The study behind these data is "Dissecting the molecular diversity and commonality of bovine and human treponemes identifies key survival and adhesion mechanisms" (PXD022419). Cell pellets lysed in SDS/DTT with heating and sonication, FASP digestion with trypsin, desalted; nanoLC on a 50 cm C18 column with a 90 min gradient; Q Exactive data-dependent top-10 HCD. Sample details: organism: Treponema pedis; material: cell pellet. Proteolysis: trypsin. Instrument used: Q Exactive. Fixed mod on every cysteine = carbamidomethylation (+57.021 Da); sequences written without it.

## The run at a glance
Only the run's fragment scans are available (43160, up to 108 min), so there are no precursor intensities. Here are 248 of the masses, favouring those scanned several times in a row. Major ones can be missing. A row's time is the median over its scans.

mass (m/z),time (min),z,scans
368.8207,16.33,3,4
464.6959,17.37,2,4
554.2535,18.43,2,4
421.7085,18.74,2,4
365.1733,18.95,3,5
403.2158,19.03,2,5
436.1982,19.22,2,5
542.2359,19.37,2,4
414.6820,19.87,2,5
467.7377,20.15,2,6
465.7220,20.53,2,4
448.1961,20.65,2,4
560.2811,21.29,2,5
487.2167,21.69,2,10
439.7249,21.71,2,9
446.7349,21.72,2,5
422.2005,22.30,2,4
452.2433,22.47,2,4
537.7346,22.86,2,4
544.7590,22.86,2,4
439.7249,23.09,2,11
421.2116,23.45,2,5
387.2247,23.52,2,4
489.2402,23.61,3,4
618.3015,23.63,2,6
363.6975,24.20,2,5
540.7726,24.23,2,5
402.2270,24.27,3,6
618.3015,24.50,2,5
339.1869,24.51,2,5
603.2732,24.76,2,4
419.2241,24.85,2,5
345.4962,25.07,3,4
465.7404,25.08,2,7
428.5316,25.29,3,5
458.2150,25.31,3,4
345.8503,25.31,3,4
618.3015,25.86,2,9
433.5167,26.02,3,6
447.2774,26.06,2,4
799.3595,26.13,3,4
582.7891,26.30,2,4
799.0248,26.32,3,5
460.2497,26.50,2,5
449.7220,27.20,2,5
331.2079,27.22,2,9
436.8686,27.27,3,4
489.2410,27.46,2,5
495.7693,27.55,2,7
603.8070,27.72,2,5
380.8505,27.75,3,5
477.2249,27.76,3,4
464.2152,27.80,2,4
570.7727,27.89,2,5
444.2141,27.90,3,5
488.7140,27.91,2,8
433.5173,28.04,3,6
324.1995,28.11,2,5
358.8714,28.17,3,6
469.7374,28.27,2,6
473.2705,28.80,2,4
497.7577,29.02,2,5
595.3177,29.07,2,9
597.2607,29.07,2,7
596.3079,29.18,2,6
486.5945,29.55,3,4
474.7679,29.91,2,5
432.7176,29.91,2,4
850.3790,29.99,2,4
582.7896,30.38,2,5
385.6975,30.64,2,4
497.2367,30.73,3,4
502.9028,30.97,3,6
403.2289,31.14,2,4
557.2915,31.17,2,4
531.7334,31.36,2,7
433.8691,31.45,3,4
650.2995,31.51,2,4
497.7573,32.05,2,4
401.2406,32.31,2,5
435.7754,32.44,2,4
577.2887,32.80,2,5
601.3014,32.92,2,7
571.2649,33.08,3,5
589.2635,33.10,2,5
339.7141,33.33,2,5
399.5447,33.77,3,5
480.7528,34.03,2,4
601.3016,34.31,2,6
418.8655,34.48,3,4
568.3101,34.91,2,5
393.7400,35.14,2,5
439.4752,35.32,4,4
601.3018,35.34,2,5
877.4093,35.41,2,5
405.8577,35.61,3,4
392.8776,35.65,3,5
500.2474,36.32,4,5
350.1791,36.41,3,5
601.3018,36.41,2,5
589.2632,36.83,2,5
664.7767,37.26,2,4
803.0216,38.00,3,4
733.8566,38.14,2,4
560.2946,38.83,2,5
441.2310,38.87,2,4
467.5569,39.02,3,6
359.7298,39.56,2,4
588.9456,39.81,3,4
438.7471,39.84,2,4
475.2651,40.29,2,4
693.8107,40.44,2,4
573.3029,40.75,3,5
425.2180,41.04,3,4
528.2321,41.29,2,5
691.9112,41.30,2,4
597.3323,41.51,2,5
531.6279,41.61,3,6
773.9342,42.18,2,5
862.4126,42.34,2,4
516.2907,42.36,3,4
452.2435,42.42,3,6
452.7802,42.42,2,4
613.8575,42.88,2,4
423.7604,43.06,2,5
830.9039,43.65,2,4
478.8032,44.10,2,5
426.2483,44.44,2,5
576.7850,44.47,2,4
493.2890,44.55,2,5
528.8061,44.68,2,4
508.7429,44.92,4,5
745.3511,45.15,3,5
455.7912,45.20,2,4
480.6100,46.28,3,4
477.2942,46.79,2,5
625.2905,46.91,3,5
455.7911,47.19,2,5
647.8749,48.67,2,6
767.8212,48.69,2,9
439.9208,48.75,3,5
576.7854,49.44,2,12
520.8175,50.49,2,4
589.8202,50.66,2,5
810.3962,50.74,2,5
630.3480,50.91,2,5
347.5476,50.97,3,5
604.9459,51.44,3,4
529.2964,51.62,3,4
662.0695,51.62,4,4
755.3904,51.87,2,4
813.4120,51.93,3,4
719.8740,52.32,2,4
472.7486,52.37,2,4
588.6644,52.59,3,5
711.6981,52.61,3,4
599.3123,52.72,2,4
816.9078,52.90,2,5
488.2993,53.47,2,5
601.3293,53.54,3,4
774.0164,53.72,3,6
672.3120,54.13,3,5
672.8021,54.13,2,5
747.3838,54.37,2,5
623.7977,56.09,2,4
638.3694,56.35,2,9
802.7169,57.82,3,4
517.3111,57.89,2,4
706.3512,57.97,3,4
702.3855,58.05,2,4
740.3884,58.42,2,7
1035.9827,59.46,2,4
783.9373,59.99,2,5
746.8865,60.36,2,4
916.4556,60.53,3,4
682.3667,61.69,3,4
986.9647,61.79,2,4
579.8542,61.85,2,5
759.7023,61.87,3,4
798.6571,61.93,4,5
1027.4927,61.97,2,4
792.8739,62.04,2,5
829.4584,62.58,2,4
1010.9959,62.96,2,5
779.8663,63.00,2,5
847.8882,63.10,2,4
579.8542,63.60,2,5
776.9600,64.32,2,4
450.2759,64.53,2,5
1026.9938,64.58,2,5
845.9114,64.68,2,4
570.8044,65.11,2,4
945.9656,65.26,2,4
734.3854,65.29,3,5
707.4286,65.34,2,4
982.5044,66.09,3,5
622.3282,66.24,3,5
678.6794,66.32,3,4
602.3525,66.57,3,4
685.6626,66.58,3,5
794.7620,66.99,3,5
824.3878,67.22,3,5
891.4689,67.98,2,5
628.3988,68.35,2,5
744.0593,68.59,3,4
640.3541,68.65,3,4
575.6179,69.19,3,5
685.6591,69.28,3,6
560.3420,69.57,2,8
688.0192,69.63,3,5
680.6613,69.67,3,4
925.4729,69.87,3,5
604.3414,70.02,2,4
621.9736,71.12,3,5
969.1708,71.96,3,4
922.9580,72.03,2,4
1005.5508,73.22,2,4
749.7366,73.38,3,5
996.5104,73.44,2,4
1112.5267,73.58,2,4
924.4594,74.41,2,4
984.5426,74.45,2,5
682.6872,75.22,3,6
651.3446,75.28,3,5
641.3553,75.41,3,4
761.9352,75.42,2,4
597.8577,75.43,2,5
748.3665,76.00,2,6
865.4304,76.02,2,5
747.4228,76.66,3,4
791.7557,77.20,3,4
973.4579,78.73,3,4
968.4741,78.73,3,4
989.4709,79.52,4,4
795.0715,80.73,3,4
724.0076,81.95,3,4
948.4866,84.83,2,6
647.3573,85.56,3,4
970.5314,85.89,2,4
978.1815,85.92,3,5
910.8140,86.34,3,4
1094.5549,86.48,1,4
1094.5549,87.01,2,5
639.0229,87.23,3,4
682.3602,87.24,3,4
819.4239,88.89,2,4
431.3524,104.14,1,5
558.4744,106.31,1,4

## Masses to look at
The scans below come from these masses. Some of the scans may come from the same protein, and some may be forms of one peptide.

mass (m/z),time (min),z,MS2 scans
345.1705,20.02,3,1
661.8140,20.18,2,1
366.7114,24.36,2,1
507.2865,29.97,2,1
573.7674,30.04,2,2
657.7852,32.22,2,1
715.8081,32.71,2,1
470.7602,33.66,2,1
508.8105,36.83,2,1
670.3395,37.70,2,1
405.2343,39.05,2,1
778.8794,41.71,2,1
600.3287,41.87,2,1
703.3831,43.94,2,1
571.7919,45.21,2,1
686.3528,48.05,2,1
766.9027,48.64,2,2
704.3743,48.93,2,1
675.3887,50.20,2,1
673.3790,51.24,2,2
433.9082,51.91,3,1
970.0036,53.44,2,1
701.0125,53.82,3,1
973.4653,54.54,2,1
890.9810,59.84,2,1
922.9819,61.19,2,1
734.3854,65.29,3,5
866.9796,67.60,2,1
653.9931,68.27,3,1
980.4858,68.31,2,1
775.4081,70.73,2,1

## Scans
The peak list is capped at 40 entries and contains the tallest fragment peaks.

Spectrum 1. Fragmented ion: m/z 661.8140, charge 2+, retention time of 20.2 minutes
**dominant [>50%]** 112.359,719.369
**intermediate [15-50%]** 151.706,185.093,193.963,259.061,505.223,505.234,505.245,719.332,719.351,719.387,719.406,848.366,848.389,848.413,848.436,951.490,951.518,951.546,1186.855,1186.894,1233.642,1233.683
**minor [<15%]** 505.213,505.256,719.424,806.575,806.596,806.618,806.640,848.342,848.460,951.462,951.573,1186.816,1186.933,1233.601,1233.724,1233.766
Peptide: SGTTQETLSNER
Assignment confidence: 90%
Fragment ions: 505.234 y4 | 719.369 y6 | 848.413 y7

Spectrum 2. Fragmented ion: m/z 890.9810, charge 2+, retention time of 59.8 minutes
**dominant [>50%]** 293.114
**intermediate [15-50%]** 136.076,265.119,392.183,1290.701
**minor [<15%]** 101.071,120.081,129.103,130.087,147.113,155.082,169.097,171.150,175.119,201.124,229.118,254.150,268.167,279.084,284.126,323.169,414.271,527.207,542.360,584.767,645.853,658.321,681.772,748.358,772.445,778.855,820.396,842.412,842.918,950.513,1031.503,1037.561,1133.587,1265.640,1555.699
Peptide: YEVVPGVSSFTAAAAAIK
Assignment confidence: 90%
Fragment ions: 147.113 y1 | 950.513 y10 | 1037.561 y11 | 1290.701 y14 | 645.853 y14(2+) | 293.114 b2 | 392.183 b3 | 129.103 y1-H2O | 130.087 y1-NH3 | 265.119 a2 | 155.082 internal PG | 201.124 internal EV-CO | 229.118 internal EV | 254.150 internal VPG | 120.081 immonium F | 136.076 immonium Y

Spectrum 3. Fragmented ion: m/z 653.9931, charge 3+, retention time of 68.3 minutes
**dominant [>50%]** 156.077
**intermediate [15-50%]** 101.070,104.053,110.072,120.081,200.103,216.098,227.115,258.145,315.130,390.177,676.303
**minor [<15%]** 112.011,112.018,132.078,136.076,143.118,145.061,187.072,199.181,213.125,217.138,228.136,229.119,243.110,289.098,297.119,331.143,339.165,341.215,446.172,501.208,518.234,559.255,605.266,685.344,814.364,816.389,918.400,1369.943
Peptide: SGLLDAQMILNQASQYAH
Assignment confidence: 99%
Fragment ions: 156.077 y1 | 227.115 y2 | 390.177 y3 | 518.234 y4 | 605.266 y5 | 676.303 y6 | 918.400 y8 | 145.061 b2 | 258.145 b3 | 685.344 b7 | 816.389 b8 | 501.208 y4-NH3 | 187.072 internal DA | 200.103 internal AQ | 216.098 internal SQ | 228.136 internal LN | 229.119 internal LD | 243.110 internal NQ | 315.130 internal DAQ | 331.143 internal AQM | 341.215 internal ILN | 446.172 internal DAQM | 101.070 immonium Q | 104.053 immonium M | 110.072 immonium H | 136.076 immonium Y

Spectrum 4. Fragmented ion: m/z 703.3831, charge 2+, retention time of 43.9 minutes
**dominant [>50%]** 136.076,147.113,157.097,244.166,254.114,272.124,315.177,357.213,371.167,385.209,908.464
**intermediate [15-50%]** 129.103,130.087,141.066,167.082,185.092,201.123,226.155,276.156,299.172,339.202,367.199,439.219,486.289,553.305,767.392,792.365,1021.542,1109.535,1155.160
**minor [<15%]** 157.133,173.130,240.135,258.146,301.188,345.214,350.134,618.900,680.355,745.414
Peptide: PSSLIYGETLTPK
Assignment confidence: 99%
Fragment ions: 147.113 y1 | 244.166 y2 | 345.214 y3 | 745.414 y7 | 185.092 b2 | 272.124 b3 | 385.209 b4 | 129.103 y1-H2O | 130.087 y1-NH3 | 226.155 y2-H2O | 167.082 b2-H2O | 254.114 b3-H2O | 367.199 b4-H2O | 157.097 a2 | 357.213 a4 | 173.130 internal SL-CO | 201.123 internal SL | 350.134 internal YGE | 136.076 immonium Y

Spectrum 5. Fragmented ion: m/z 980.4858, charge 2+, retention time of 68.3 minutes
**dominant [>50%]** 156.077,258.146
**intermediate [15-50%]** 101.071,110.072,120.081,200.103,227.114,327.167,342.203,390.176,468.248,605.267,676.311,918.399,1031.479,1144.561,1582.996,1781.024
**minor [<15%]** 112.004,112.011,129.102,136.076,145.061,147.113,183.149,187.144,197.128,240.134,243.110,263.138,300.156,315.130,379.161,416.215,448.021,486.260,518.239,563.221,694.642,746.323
Same neutral mass as scan 3, in a different charge state and at about the same time. Recurring here: scan 3's b3, y1, y2, y3, y4, y5, y6 and y8.
Peptide: SGLLDAQMILNQASQYAH
Assignment confidence: 99%
Fragment ions: 156.077 y1 | 227.114 y2 | 390.176 y3 | 518.239 y4 | 605.267 y5 | 676.311 y6 | 918.399 y8 | 1031.479 y9 | 1144.561 y10 | 145.061 b2 | 258.146 b3 | 486.260 b5 | 240.134 b3-H2O | 468.248 b5-H2O | 200.103 internal AQ | 243.110 internal NQ | 300.156 internal LDA | 315.130 internal DAQ | 342.203 internal LLD | 379.161 internal SQY | 101.071 immonium Q | 110.072 immonium H | 136.076 immonium Y

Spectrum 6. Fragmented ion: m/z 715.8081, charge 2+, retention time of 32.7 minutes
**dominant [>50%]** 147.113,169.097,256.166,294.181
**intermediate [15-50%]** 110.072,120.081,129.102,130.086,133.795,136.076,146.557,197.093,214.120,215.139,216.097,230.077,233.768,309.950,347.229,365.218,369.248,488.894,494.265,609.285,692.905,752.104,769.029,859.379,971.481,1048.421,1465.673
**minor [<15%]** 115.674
Peptide: VNDNESYDEAFK
Assignment confidence: 99%
Fragment ions: 147.113 y1 | 294.181 y2 | 365.218 y3 | 494.265 y4 | 609.285 y5 | 859.379 y7 | 214.120 b2 | 129.102 y1-H2O | 130.086 y1-NH3 | 197.093 b2-NH3 | 230.077 internal ND | 120.081 immonium F | 136.076 immonium Y

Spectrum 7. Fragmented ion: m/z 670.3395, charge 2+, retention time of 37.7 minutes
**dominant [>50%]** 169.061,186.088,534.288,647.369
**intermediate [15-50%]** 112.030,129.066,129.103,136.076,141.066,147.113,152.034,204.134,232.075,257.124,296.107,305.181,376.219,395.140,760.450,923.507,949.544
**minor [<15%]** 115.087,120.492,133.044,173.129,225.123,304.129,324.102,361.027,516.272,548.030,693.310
Peptide: GQACYLIGTATGK
Assignment confidence: 99%
Fragment ions: 147.113 y1 | 204.134 y2 | 305.181 y3 | 376.219 y4 | 534.288 y6 | 647.369 y7 | 760.450 y8 | 923.507 y9 | 186.088 b2 | 257.124 b3 | 693.310 b6 | 129.103 y1-H2O | 516.272 y6-H2O | 169.061 b2-NH3 | 232.075 internal AC | 296.107 internal CY-CO | 324.102 internal CY | 395.140 internal ACY | 133.044 immonium C(cam) | 136.076 immonium Y

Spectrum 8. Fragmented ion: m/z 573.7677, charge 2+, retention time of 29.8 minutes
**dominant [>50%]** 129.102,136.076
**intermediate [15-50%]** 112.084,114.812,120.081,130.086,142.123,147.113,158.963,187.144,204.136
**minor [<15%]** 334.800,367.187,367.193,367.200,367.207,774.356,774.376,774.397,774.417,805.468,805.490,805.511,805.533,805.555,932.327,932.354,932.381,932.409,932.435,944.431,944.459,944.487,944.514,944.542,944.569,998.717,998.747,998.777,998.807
Peptide: ITGCNFSYGK
Assignment confidence: 80%
Not ruled out: anything else (20%)
Fragment ions: 147.113 y1 | 204.136 y2 | 367.200 y3 | 932.381 y8 | 129.102 y1-H2O | 130.086 y1-NH3 | 187.144 a2 | 120.081 immonium F | 136.076 immonium Y

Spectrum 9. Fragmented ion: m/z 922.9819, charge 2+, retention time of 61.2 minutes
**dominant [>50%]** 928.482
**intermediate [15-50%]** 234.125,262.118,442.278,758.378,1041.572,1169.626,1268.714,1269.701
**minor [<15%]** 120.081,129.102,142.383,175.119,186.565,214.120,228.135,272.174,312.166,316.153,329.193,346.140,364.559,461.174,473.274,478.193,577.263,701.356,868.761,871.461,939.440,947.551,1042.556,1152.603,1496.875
Peptide: NFTDVVQIGIGGSDLGPR
Assignment confidence: 99%
Fragment ions: 175.119 y1 | 272.174 y2 | 329.193 y3 | 442.278 y4 | 701.356 y7 | 758.378 y8 | 871.461 y9 | 928.482 y10 | 1041.572 y11 | 1169.626 y12 | 262.118 b2 | 478.193 b4 | 577.263 b5 | 312.166 y3-NH3 | 1152.603 y12-NH3 | 346.140 b3-NH3 | 234.125 a2 | 228.135 internal VQ | 120.081 immonium F

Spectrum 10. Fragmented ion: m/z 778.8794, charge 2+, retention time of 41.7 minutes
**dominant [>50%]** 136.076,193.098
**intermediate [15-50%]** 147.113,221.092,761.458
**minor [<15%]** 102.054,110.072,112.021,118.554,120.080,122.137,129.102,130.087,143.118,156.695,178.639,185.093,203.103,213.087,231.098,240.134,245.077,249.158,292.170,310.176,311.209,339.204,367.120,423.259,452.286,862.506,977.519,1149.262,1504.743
Peptide: GYETEDTPAAVIYK
Assignment confidence: 99%
Fragment ions: 147.113 y1 | 310.176 y2 | 423.259 y3 | 761.458 y7 | 862.506 y8 | 977.519 y9 | 221.092 b2 | 129.102 y1-H2O | 130.087 y1-NH3 | 193.098 a2 | 203.103 internal ET-CO | 213.087 internal ET-H2O | 231.098 internal ET | 240.134 internal PAA | 245.077 internal ED | 339.204 internal PAAV | 452.286 internal PAAVI | 102.054 immonium E | 136.076 immonium Y

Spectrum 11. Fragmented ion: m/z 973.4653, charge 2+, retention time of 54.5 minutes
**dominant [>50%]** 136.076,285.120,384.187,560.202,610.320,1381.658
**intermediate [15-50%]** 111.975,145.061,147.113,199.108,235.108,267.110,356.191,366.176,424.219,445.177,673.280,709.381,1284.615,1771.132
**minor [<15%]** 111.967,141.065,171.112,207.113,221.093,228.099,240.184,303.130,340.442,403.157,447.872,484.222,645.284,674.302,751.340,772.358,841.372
Peptide: GSGTVYPTMDDIVSVNYK
Assignment confidence: 90%
Fragment ions: 147.113 y1 | 424.219 y3 | 610.320 y5 | 709.381 y6 | 1284.615 y11 | 1381.658 y12 | 145.061 b2 | 303.130 b4 | 285.120 b4-H2O | 384.187 b5-H2O | 171.112 internal PT-CO | 199.108 internal PT | 445.177 internal PTMD | 560.202 internal PTMDD | 136.076 immonium Y

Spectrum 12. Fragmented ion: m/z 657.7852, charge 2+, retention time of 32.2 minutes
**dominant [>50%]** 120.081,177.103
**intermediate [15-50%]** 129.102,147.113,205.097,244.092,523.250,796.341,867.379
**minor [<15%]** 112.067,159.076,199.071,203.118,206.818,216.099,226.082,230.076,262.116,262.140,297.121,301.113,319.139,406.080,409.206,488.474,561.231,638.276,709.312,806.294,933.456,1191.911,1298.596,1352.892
Peptide: GFNEASADNFDK
Assignment confidence: 99%
Fragment ions: 147.113 y1 | 262.140 y2 | 409.206 y3 | 523.250 y4 | 638.276 y5 | 709.312 y6 | 796.341 y7 | 867.379 y8 | 205.097 b2 | 319.139 b3 | 129.102 y1-H2O | 177.103 a2 | 159.076 internal AS | 216.099 internal NE-CO | 226.082 internal NE-H2O | 230.076 internal DN | 244.092 internal NE | 262.116 internal FN | 301.113 internal ADN | 120.081 immonium F

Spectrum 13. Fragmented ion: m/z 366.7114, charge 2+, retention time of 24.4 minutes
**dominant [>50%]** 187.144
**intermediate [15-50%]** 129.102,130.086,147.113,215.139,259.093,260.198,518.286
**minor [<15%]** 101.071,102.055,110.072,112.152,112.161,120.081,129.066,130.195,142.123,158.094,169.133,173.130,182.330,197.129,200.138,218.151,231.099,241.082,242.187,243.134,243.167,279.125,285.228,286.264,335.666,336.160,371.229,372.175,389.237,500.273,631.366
Peptide: none found

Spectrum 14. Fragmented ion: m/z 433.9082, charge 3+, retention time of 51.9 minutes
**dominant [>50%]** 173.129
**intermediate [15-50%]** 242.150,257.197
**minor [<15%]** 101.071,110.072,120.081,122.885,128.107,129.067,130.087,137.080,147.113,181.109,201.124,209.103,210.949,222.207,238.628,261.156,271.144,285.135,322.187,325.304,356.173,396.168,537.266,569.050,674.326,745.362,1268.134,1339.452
Peptide: SLGALLAHFENK
Assignment confidence: 99%
Fragment ions: 147.113 y1 | 261.156 y2 | 537.266 y4 | 674.326 y5 | 745.362 y6 | 201.124 b2 | 130.087 y1-NH3 | 173.129 a2 | 101.071 internal GA-CO | 129.067 internal GA | 181.109 internal AH-CO | 209.103 internal AH | 242.150 internal LGA | 285.135 internal HF | 322.187 internal LAH | 356.173 internal AHF | 110.072 immonium H | 120.081 immonium F

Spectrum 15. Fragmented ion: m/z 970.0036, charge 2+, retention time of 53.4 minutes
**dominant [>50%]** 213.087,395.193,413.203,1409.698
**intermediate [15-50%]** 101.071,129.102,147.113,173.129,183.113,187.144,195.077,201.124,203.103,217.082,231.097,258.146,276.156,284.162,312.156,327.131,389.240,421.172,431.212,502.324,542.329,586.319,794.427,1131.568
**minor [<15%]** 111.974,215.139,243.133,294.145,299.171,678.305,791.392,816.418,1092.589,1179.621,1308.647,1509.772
Peptide: ETVTVTESGLQYEILEK
Assignment confidence: 99%
Fragment ions: 147.113 y1 | 276.156 y2 | 389.240 y3 | 502.324 y4 | 794.427 y6 | 1092.589 y9 | 1179.621 y10 | 1409.698 y12 | 231.097 b2 | 431.212 b4 | 1308.647 b12 | 129.102 y1-H2O | 258.146 y2-H2O | 213.087 b2-H2O | 312.156 b3-H2O | 413.203 b4-H2O | 203.103 a2 | 173.129 internal TV-CO | 183.113 internal TV-H2O | 201.124 internal TV | 215.139 internal EI-CO | 217.082 internal ES | 243.133 internal EI | 299.171 internal GLQ | 421.172 internal QYE | 101.071 immonium Q

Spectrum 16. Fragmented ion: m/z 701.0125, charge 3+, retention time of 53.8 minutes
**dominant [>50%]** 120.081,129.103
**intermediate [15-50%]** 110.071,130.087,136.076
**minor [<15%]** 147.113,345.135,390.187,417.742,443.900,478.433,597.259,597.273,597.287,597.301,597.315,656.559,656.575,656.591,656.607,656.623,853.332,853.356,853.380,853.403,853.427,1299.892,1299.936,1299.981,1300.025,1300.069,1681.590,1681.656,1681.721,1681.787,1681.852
Peptide: no confident match

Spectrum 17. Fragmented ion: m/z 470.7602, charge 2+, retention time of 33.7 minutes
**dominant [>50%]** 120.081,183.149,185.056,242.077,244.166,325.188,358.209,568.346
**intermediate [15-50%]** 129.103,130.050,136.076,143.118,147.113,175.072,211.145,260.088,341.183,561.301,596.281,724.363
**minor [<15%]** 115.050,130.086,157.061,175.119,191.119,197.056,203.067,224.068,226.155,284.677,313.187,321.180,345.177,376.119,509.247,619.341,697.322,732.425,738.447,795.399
Peptide: DSGLPINPK
Assignment confidence: 99%
Fragment ions: 147.113 y1 | 244.166 y2 | 358.209 y3 | 568.346 y5 | 284.677 y5(2+) | 738.447 y7 | 203.067 b2 | 260.088 b3 | 129.103 y1-H2O | 130.086 y1-NH3 | 226.155 y2-H2O | 341.183 y3-NH3 | 185.056 b2-H2O | 242.077 b3-H2O | 175.072 a2 | 183.149 internal LP-CO | 211.145 internal LP | 325.188 internal PIN

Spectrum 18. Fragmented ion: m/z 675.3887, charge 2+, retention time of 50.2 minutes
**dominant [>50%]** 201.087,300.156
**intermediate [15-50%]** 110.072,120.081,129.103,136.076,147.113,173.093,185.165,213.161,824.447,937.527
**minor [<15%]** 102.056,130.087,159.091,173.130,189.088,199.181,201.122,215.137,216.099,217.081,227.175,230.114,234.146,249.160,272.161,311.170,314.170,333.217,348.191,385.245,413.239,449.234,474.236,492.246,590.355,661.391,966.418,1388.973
Peptide: AEVIIYAGSLVSK
Assignment confidence: 99%
Fragment ions: 147.113 y1 | 234.146 y2 | 333.217 y3 | 590.355 y6 | 661.391 y7 | 824.447 y8 | 937.527 y9 | 201.087 b2 | 300.156 b3 | 413.239 b4 | 129.103 y1-H2O | 130.087 y1-NH3 | 173.093 a2 | 272.161 a3 | 385.245 a4 | 173.130 internal SL-CO | 185.165 internal VI-CO | 199.181 internal II-CO | 201.122 internal SL | 213.161 internal VI | 216.099 internal AGS | 227.175 internal II | 348.191 internal IYA | 102.056 immonium E | 136.076 immonium Y

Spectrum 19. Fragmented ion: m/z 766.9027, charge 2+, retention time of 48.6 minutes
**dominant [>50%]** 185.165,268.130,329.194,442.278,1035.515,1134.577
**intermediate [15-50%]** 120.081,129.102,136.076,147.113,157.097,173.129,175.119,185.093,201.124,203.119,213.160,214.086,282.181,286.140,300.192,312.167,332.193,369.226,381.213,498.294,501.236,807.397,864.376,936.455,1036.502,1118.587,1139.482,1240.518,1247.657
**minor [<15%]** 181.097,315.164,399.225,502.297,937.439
Peptide: SPTLVVEYSDIPGR
Assignment confidence: 99%
Fragment ions: 175.119 y1 | 329.194 y3 | 442.278 y4 | 807.397 y7 | 1035.515 y9 | 1134.577 y10 | 1247.657 y11 | 185.093 b2 | 286.140 b3 | 399.225 b4 | 498.294 b5 | 312.167 y3-NH3 | 268.130 b3-H2O | 381.213 b4-H2O | 157.097 a2 | 185.165 internal LV-CO | 213.160 internal LV | 136.076 immonium Y

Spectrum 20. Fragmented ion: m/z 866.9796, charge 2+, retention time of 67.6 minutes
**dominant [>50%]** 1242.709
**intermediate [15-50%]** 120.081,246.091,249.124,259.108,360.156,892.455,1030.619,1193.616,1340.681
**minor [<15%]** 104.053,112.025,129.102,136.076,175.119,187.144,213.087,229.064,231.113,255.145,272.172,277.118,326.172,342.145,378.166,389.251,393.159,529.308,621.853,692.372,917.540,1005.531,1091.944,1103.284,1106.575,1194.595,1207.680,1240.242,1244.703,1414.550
Peptide: EFTLPDISQTVILTR
Assignment confidence: 99%
Fragment ions: 175.119 y1 | 389.251 y3 | 917.540 y8 | 1030.619 y9 | 1242.709 y11 | 621.853 y11(2+) | 277.118 b2 | 378.166 b3 | 259.108 b2-H2O | 360.156 b3-H2O | 249.124 a2 | 213.087 internal PD | 326.172 internal LPD | 120.081 immonium F
Apparently also in the isolation window: MNFFSTIAEYGSLPR/2 at m/z 866.92, with 246.091 b2 | 272.172 y2 | 393.159 b3 | 529.308 y5 | 692.372 y6 | 892.455 y8 | 1005.531 y9 | 1193.616 y11 | 1340.681 y12

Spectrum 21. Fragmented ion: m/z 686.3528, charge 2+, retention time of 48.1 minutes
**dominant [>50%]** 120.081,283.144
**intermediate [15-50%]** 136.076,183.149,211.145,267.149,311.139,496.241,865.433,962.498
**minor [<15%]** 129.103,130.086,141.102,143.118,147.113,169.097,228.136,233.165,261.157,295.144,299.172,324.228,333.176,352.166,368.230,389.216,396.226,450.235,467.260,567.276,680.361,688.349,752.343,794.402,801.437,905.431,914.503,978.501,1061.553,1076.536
Peptide: FYVPANLAYGEK
Assignment confidence: 99%
Fragment ions: 147.113 y1 | 333.176 y3 | 496.241 y4 | 567.276 y5 | 680.361 y6 | 794.402 y7 | 865.433 y8 | 962.498 y9 | 1061.553 y10 | 311.139 b2 | 129.103 y1-H2O | 130.086 y1-NH3 | 283.144 a2 | 141.102 internal PA-CO | 169.097 internal PA | 228.136 internal NL | 299.172 internal ANL | 396.226 internal PANL | 467.260 internal PANLA | 120.081 immonium F | 136.076 immonium Y

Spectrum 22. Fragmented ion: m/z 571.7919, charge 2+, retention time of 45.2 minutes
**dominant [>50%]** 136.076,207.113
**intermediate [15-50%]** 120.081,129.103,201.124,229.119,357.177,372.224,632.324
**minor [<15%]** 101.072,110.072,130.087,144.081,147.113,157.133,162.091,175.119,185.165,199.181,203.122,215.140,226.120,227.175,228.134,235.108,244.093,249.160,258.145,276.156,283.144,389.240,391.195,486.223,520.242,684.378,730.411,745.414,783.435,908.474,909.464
Peptide: SFYLNELEK
Assignment confidence: 99%
Fragment ions: 147.113 y1 | 276.156 y2 | 389.240 y3 | 632.324 y5 | 745.414 y6 | 908.474 y7 | 235.108 b2 | 129.103 y1-H2O | 130.087 y1-NH3 | 258.145 y2-H2O | 207.113 a2 | 228.134 internal LN | 244.093 internal NE | 357.177 internal LNE | 391.195 internal YLN | 486.223 internal NELE | 520.242 internal YLNE | 120.081 immonium F | 136.076 immonium Y

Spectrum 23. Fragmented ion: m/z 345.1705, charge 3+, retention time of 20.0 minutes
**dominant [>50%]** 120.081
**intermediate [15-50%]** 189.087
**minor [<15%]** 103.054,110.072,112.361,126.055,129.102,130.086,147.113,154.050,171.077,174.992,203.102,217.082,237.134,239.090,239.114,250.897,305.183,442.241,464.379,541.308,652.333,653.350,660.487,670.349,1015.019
Peptide: FSEEVHTGK
Assignment confidence: 99%
Fragment ions: 147.113 y1 | 305.183 y3 | 442.241 y4 | 541.308 y5 | 670.349 y6 | 129.102 y1-H2O | 130.086 y1-NH3 | 189.087 internal SE-CO | 217.082 internal SE | 237.134 internal VH | 239.114 internal HT | 110.072 immonium H | 120.081 immonium F

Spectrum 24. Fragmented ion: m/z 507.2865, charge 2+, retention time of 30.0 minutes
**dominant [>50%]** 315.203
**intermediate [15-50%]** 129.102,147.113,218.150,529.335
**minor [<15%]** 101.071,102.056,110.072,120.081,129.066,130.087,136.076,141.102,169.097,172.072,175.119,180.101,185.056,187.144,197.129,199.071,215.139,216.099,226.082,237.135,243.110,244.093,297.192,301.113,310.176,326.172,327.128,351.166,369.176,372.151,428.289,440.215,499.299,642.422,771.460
Peptide: AGNEITLPAK
Assignment confidence: 99%
Fragment ions: 147.113 y1 | 218.150 y2 | 315.203 y3 | 428.289 y4 | 529.335 y5 | 642.422 y6 | 771.460 y7 | 129.066 b2 | 243.110 b3 | 372.151 b4 | 129.102 y1-H2O | 130.087 y1-NH3 | 297.192 y3-H2O | 226.082 b3-NH3 | 101.071 a2 | 141.102 internal PA-CO | 169.097 internal PA | 172.072 internal GN | 187.144 internal IT-CO | 197.129 internal IT-H2O | 215.139 internal IT | 216.099 internal NE-CO | 244.093 internal NE | 301.113 internal GNE | 102.056 immonium E

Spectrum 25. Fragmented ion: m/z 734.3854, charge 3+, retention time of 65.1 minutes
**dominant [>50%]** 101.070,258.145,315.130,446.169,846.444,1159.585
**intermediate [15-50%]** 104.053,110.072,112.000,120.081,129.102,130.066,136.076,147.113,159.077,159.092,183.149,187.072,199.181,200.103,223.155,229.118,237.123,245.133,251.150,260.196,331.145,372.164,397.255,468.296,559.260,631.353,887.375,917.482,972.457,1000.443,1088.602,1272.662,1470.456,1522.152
Relative to scan 3, the neutral mass is about 241.18 Da heavier. The peaks in common include that scan's b3. Shifted by that mass: that scan's y1 to 397.255 (y3 here), y2 to 468.296 (y4 here), y3 to 631.353 (y5 here), y5 to 846.444 (y7 here), y6 to 917.482 (y8 here).
Peptide: SGLLDAQMILNQASQYAHIK
Assignment confidence: 99%
Fragment ions: 147.113 y1 | 260.196 y2 | 397.255 y3 | 468.296 y4 | 631.353 y5 | 846.444 y7 | 917.482 y8 | 1159.585 y10 | 1272.662 y11 | 258.145 b3 | 129.102 y1-H2O | 159.077 internal AS | 187.072 internal DA | 200.103 internal AQ | 223.155 internal HI-CO | 229.118 internal LD | 245.133 internal MI | 251.150 internal HI | 315.130 internal DAQ | 331.145 internal AQM | 372.164 internal YAH | 446.169 internal DAQM | 101.070 immonium Q | 104.053 immonium M | 110.072 immonium H | 136.076 immonium Y

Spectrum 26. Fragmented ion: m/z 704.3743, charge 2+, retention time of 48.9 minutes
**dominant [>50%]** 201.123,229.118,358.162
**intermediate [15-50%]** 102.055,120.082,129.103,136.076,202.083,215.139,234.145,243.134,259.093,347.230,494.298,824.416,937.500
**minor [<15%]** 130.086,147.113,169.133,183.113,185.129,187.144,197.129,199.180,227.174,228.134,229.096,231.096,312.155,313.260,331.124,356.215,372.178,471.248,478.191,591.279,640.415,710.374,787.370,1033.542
Peptide: VEEIINSEFLSK
Assignment confidence: 99%
Fragment ions: 147.113 y1 | 234.145 y2 | 347.230 y3 | 494.298 y4 | 710.374 y6 | 824.416 y7 | 937.500 y8 | 229.118 b2 | 358.162 b3 | 471.248 b4 | 129.103 y1-H2O | 130.086 y1-NH3 | 201.123 a2 | 199.180 internal II-CO | 202.083 internal NS | 215.139 internal EI-CO | 227.174 internal II | 228.134 internal IN | 231.096 internal EE-CO | 243.134 internal EI | 259.093 internal EE | 331.124 internal NSE | 372.178 internal EEI | 478.191 internal NSEF | 102.055 immonium E | 120.082 immonium F

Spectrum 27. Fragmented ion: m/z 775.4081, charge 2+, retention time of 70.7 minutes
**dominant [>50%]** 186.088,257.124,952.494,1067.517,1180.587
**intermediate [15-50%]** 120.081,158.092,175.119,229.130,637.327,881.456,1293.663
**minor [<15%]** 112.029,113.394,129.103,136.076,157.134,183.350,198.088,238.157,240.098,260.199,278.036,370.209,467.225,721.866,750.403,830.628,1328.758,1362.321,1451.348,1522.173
Peptide: NAALLDAMLGIYER
Assignment confidence: 99%
Fragment ions: 175.119 y1 | 467.225 y3 | 637.327 y5 | 881.456 y7 | 952.494 y8 | 1067.517 y9 | 186.088 b2 | 257.124 b3 | 370.209 b4 | 240.098 b3-NH3 | 158.092 a2 | 229.130 a3 | 136.076 immonium Y

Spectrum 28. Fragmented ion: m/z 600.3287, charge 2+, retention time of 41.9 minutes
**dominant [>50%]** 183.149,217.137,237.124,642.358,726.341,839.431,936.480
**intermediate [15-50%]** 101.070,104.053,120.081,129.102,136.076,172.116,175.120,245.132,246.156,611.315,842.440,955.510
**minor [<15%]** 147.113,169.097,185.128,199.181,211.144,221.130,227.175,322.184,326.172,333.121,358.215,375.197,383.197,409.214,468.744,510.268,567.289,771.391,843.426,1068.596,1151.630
Peptide: MLLAEPAVEAR
Assignment confidence: 99%
Fragment ions: 175.120 y1 | 246.156 y2 | 375.197 y3 | 642.358 y6 | 771.391 y7 | 842.440 y8 | 955.510 y9 | 1068.596 y10 | 245.132 b2 | 358.215 b3 | 936.480 b9-H2O | 217.137 a2 | 169.097 internal PA | 185.128 internal LA | 199.181 internal LL-CO | 227.175 internal LL | 104.053 immonium M

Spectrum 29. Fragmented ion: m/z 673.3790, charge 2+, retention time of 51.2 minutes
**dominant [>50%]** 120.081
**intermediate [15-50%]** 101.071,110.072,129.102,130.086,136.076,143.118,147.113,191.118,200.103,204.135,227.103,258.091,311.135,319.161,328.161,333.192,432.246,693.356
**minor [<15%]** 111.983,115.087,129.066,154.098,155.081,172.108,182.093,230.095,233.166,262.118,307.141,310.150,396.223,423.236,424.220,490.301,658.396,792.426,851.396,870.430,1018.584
Peptide: QAQILVGGFIDGK
Assignment confidence: 99%
Fragment ions: 147.113 y1 | 204.135 y2 | 319.161 y3 | 432.246 y4 | 693.356 y7 | 792.426 y8 | 1018.584 y10 | 200.103 b2 | 328.161 b3 | 129.102 y1-H2O | 130.086 y1-NH3 | 182.093 b2-H2O | 310.150 b3-H2O | 311.135 b3-NH3 | 423.236 b4-H2O | 424.220 b4-NH3 | 101.071 a1 | 172.108 a2 | 262.118 internal GGF | 120.081 immonium F

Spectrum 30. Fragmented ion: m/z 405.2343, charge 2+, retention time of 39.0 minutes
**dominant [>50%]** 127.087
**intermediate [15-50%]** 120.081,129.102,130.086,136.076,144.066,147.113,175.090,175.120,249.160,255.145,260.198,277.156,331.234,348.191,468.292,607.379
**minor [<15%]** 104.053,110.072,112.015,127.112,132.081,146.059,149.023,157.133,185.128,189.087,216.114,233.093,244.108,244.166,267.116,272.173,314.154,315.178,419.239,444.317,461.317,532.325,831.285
Peptide: AMYLALK
Assignment confidence: 99%
Fragment ions: 147.113 y1 | 260.198 y2 | 331.234 y3 | 444.317 y4 | 607.379 y5 | 129.102 y1-H2O | 130.086 y1-NH3 | 175.090 a2 | 348.191 internal YLA | 104.053 immonium M | 136.076 immonium Y

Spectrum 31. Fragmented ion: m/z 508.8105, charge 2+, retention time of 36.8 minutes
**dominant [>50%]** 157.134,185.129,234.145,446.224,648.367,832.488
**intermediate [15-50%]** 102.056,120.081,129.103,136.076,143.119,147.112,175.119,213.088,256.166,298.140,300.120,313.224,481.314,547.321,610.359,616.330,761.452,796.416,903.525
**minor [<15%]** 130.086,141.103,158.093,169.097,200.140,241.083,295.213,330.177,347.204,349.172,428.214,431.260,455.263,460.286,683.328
Peptide: IAAITSITAR
Assignment confidence: 99%
Fragment ions: 175.119 y1 | 347.204 y3 | 460.286 y4 | 547.321 y5 | 648.367 y6 | 761.452 y7 | 832.488 y8 | 903.525 y9 | 185.129 b2 | 256.166 b3 | 158.093 y1-NH3 | 330.177 y3-NH3 | 157.134 a2
Apparently also in the isolation window: KAIPAEEGLGLPDSK/3 at m/z 508.95, with 147.112 y1 | 200.140 b2 | 234.145 y2 | 313.224 b3 | 349.172 y3 | 446.224 y4 | 481.314 b5 | 610.359 b6 | 616.330 y6 | 796.416 b8

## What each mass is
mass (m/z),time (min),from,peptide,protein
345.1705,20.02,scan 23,FSEEVHTGK,pgi
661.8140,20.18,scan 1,SGTTQETLSNER,pgi
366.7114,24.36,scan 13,no label,-
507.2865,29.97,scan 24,AGNEITLPAK,Iron compound ABC transporter periplasmic iron compound-binding protein (S5ZU07)
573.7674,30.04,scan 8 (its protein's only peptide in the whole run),ITGCNFSYGK (uncertain),"Pentapeptide repeat-containing protein (S5ZWK5), if the peptide is right (rests on one peptide)"
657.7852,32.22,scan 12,GFNEASADNFDK,Peptidyl-prolyl cis-trans isomerase (S5ZXD8)
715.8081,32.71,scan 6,VNDNESYDEAFK,Uncharacterized protein (S5ZPS6)
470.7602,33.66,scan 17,DSGLPINPK,Peptidyl-prolyl cis-trans isomerase (S5ZXD8)
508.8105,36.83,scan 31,IAAITSITAR,sdhB
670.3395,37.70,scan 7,GQACYLIGTATGK,Uncharacterized protein (S5ZPS6)
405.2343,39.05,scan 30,AMYLALK,pgi
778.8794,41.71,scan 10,GYETEDTPAAVIYK,cobM
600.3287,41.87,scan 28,MLLAEPAVEAR,sdhB
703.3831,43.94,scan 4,PSSLIYGETLTPK,pgi
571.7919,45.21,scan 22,SFYLNELEK,pgi
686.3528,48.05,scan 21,FYVPANLAYGEK,Peptidyl-prolyl cis-trans isomerase (S5ZXD8)
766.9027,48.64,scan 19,SPTLVVEYSDIPGR,sdhB
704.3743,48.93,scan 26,VEEIINSEFLSK,Uncharacterized protein (S5ZPS6)
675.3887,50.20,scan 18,AEVIIYAGSLVSK,cobM
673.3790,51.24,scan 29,QAQILVGGFIDGK,cobM
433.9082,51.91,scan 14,SLGALLAHFENK,pgi
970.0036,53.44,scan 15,ETVTVTESGLQYEILEK,Peptidyl-prolyl cis-trans isomerase (S5ZXD8)
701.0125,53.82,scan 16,no label,-
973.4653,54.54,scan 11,GSGTVYPTMDDIVSVNYK,Peptidyl-prolyl cis-trans isomerase (S5ZXD8)
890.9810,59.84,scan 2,YEVVPGVSSFTAAAAAIK,cobM
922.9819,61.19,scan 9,NFTDVVQIGIGGSDLGPR,pgi
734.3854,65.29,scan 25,SGLLDAQMILNQASQYAHIK,Peptidyl-prolyl cis-trans isomerase (S5ZXD8)
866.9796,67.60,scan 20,EFTLPDISQTVILTR,cobM
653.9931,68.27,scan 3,SGLLDAQMILNQASQYAH,Peptidyl-prolyl cis-trans isomerase (S5ZXD8)
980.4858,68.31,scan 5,SGLLDAQMILNQASQYAH,Peptidyl-prolyl cis-trans isomerase (S5ZXD8)
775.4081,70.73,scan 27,NAALLDAMLGIYER,pgi

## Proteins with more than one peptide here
- Scans 1, 4, 9, 14, 22, 23, 27 and 30: 8 peptides of Glucose-6-phosphate isomerase (pgi, S6A839, Treponema pedis). These scans cover residues 116-124, 128-136, 144-168, 212-223, 312-325 and 455-479 of its 525 residues.
- Scans 2, 10, 18, 20 and 29: 5 peptides of Precorrin-4 C(11)-methyltransferase (cobM, S5ZYI0, Treponema pedis). These scans cover residues 26-38, 101-118, 120-134, 176-189 and 217-229 of its 254 residues.
- Scans 3, 5, 11, 12, 15, 17, 21 and 25: 7 peptides of Peptidyl-prolyl cis-trans isomerase (TPE_0172, S5ZXD8, Treponema pedis). These scans cover residues 116-124, 129-160, 180-214 and 259-270 of its 305 residues.
- Scans 6, 7 and 26: 3 peptides of Uncharacterized protein (TPE_2138, S5ZPS6, Treponema pedis). These scans cover residues 34-70 of its 164 residues.
- Scans 19, 28 and 31: 3 peptides of L-serine dehydratase (sdhB, S5ZXI8, Treponema pedis). These scans cover residues 31-41 and 144-167 of its 220 residues.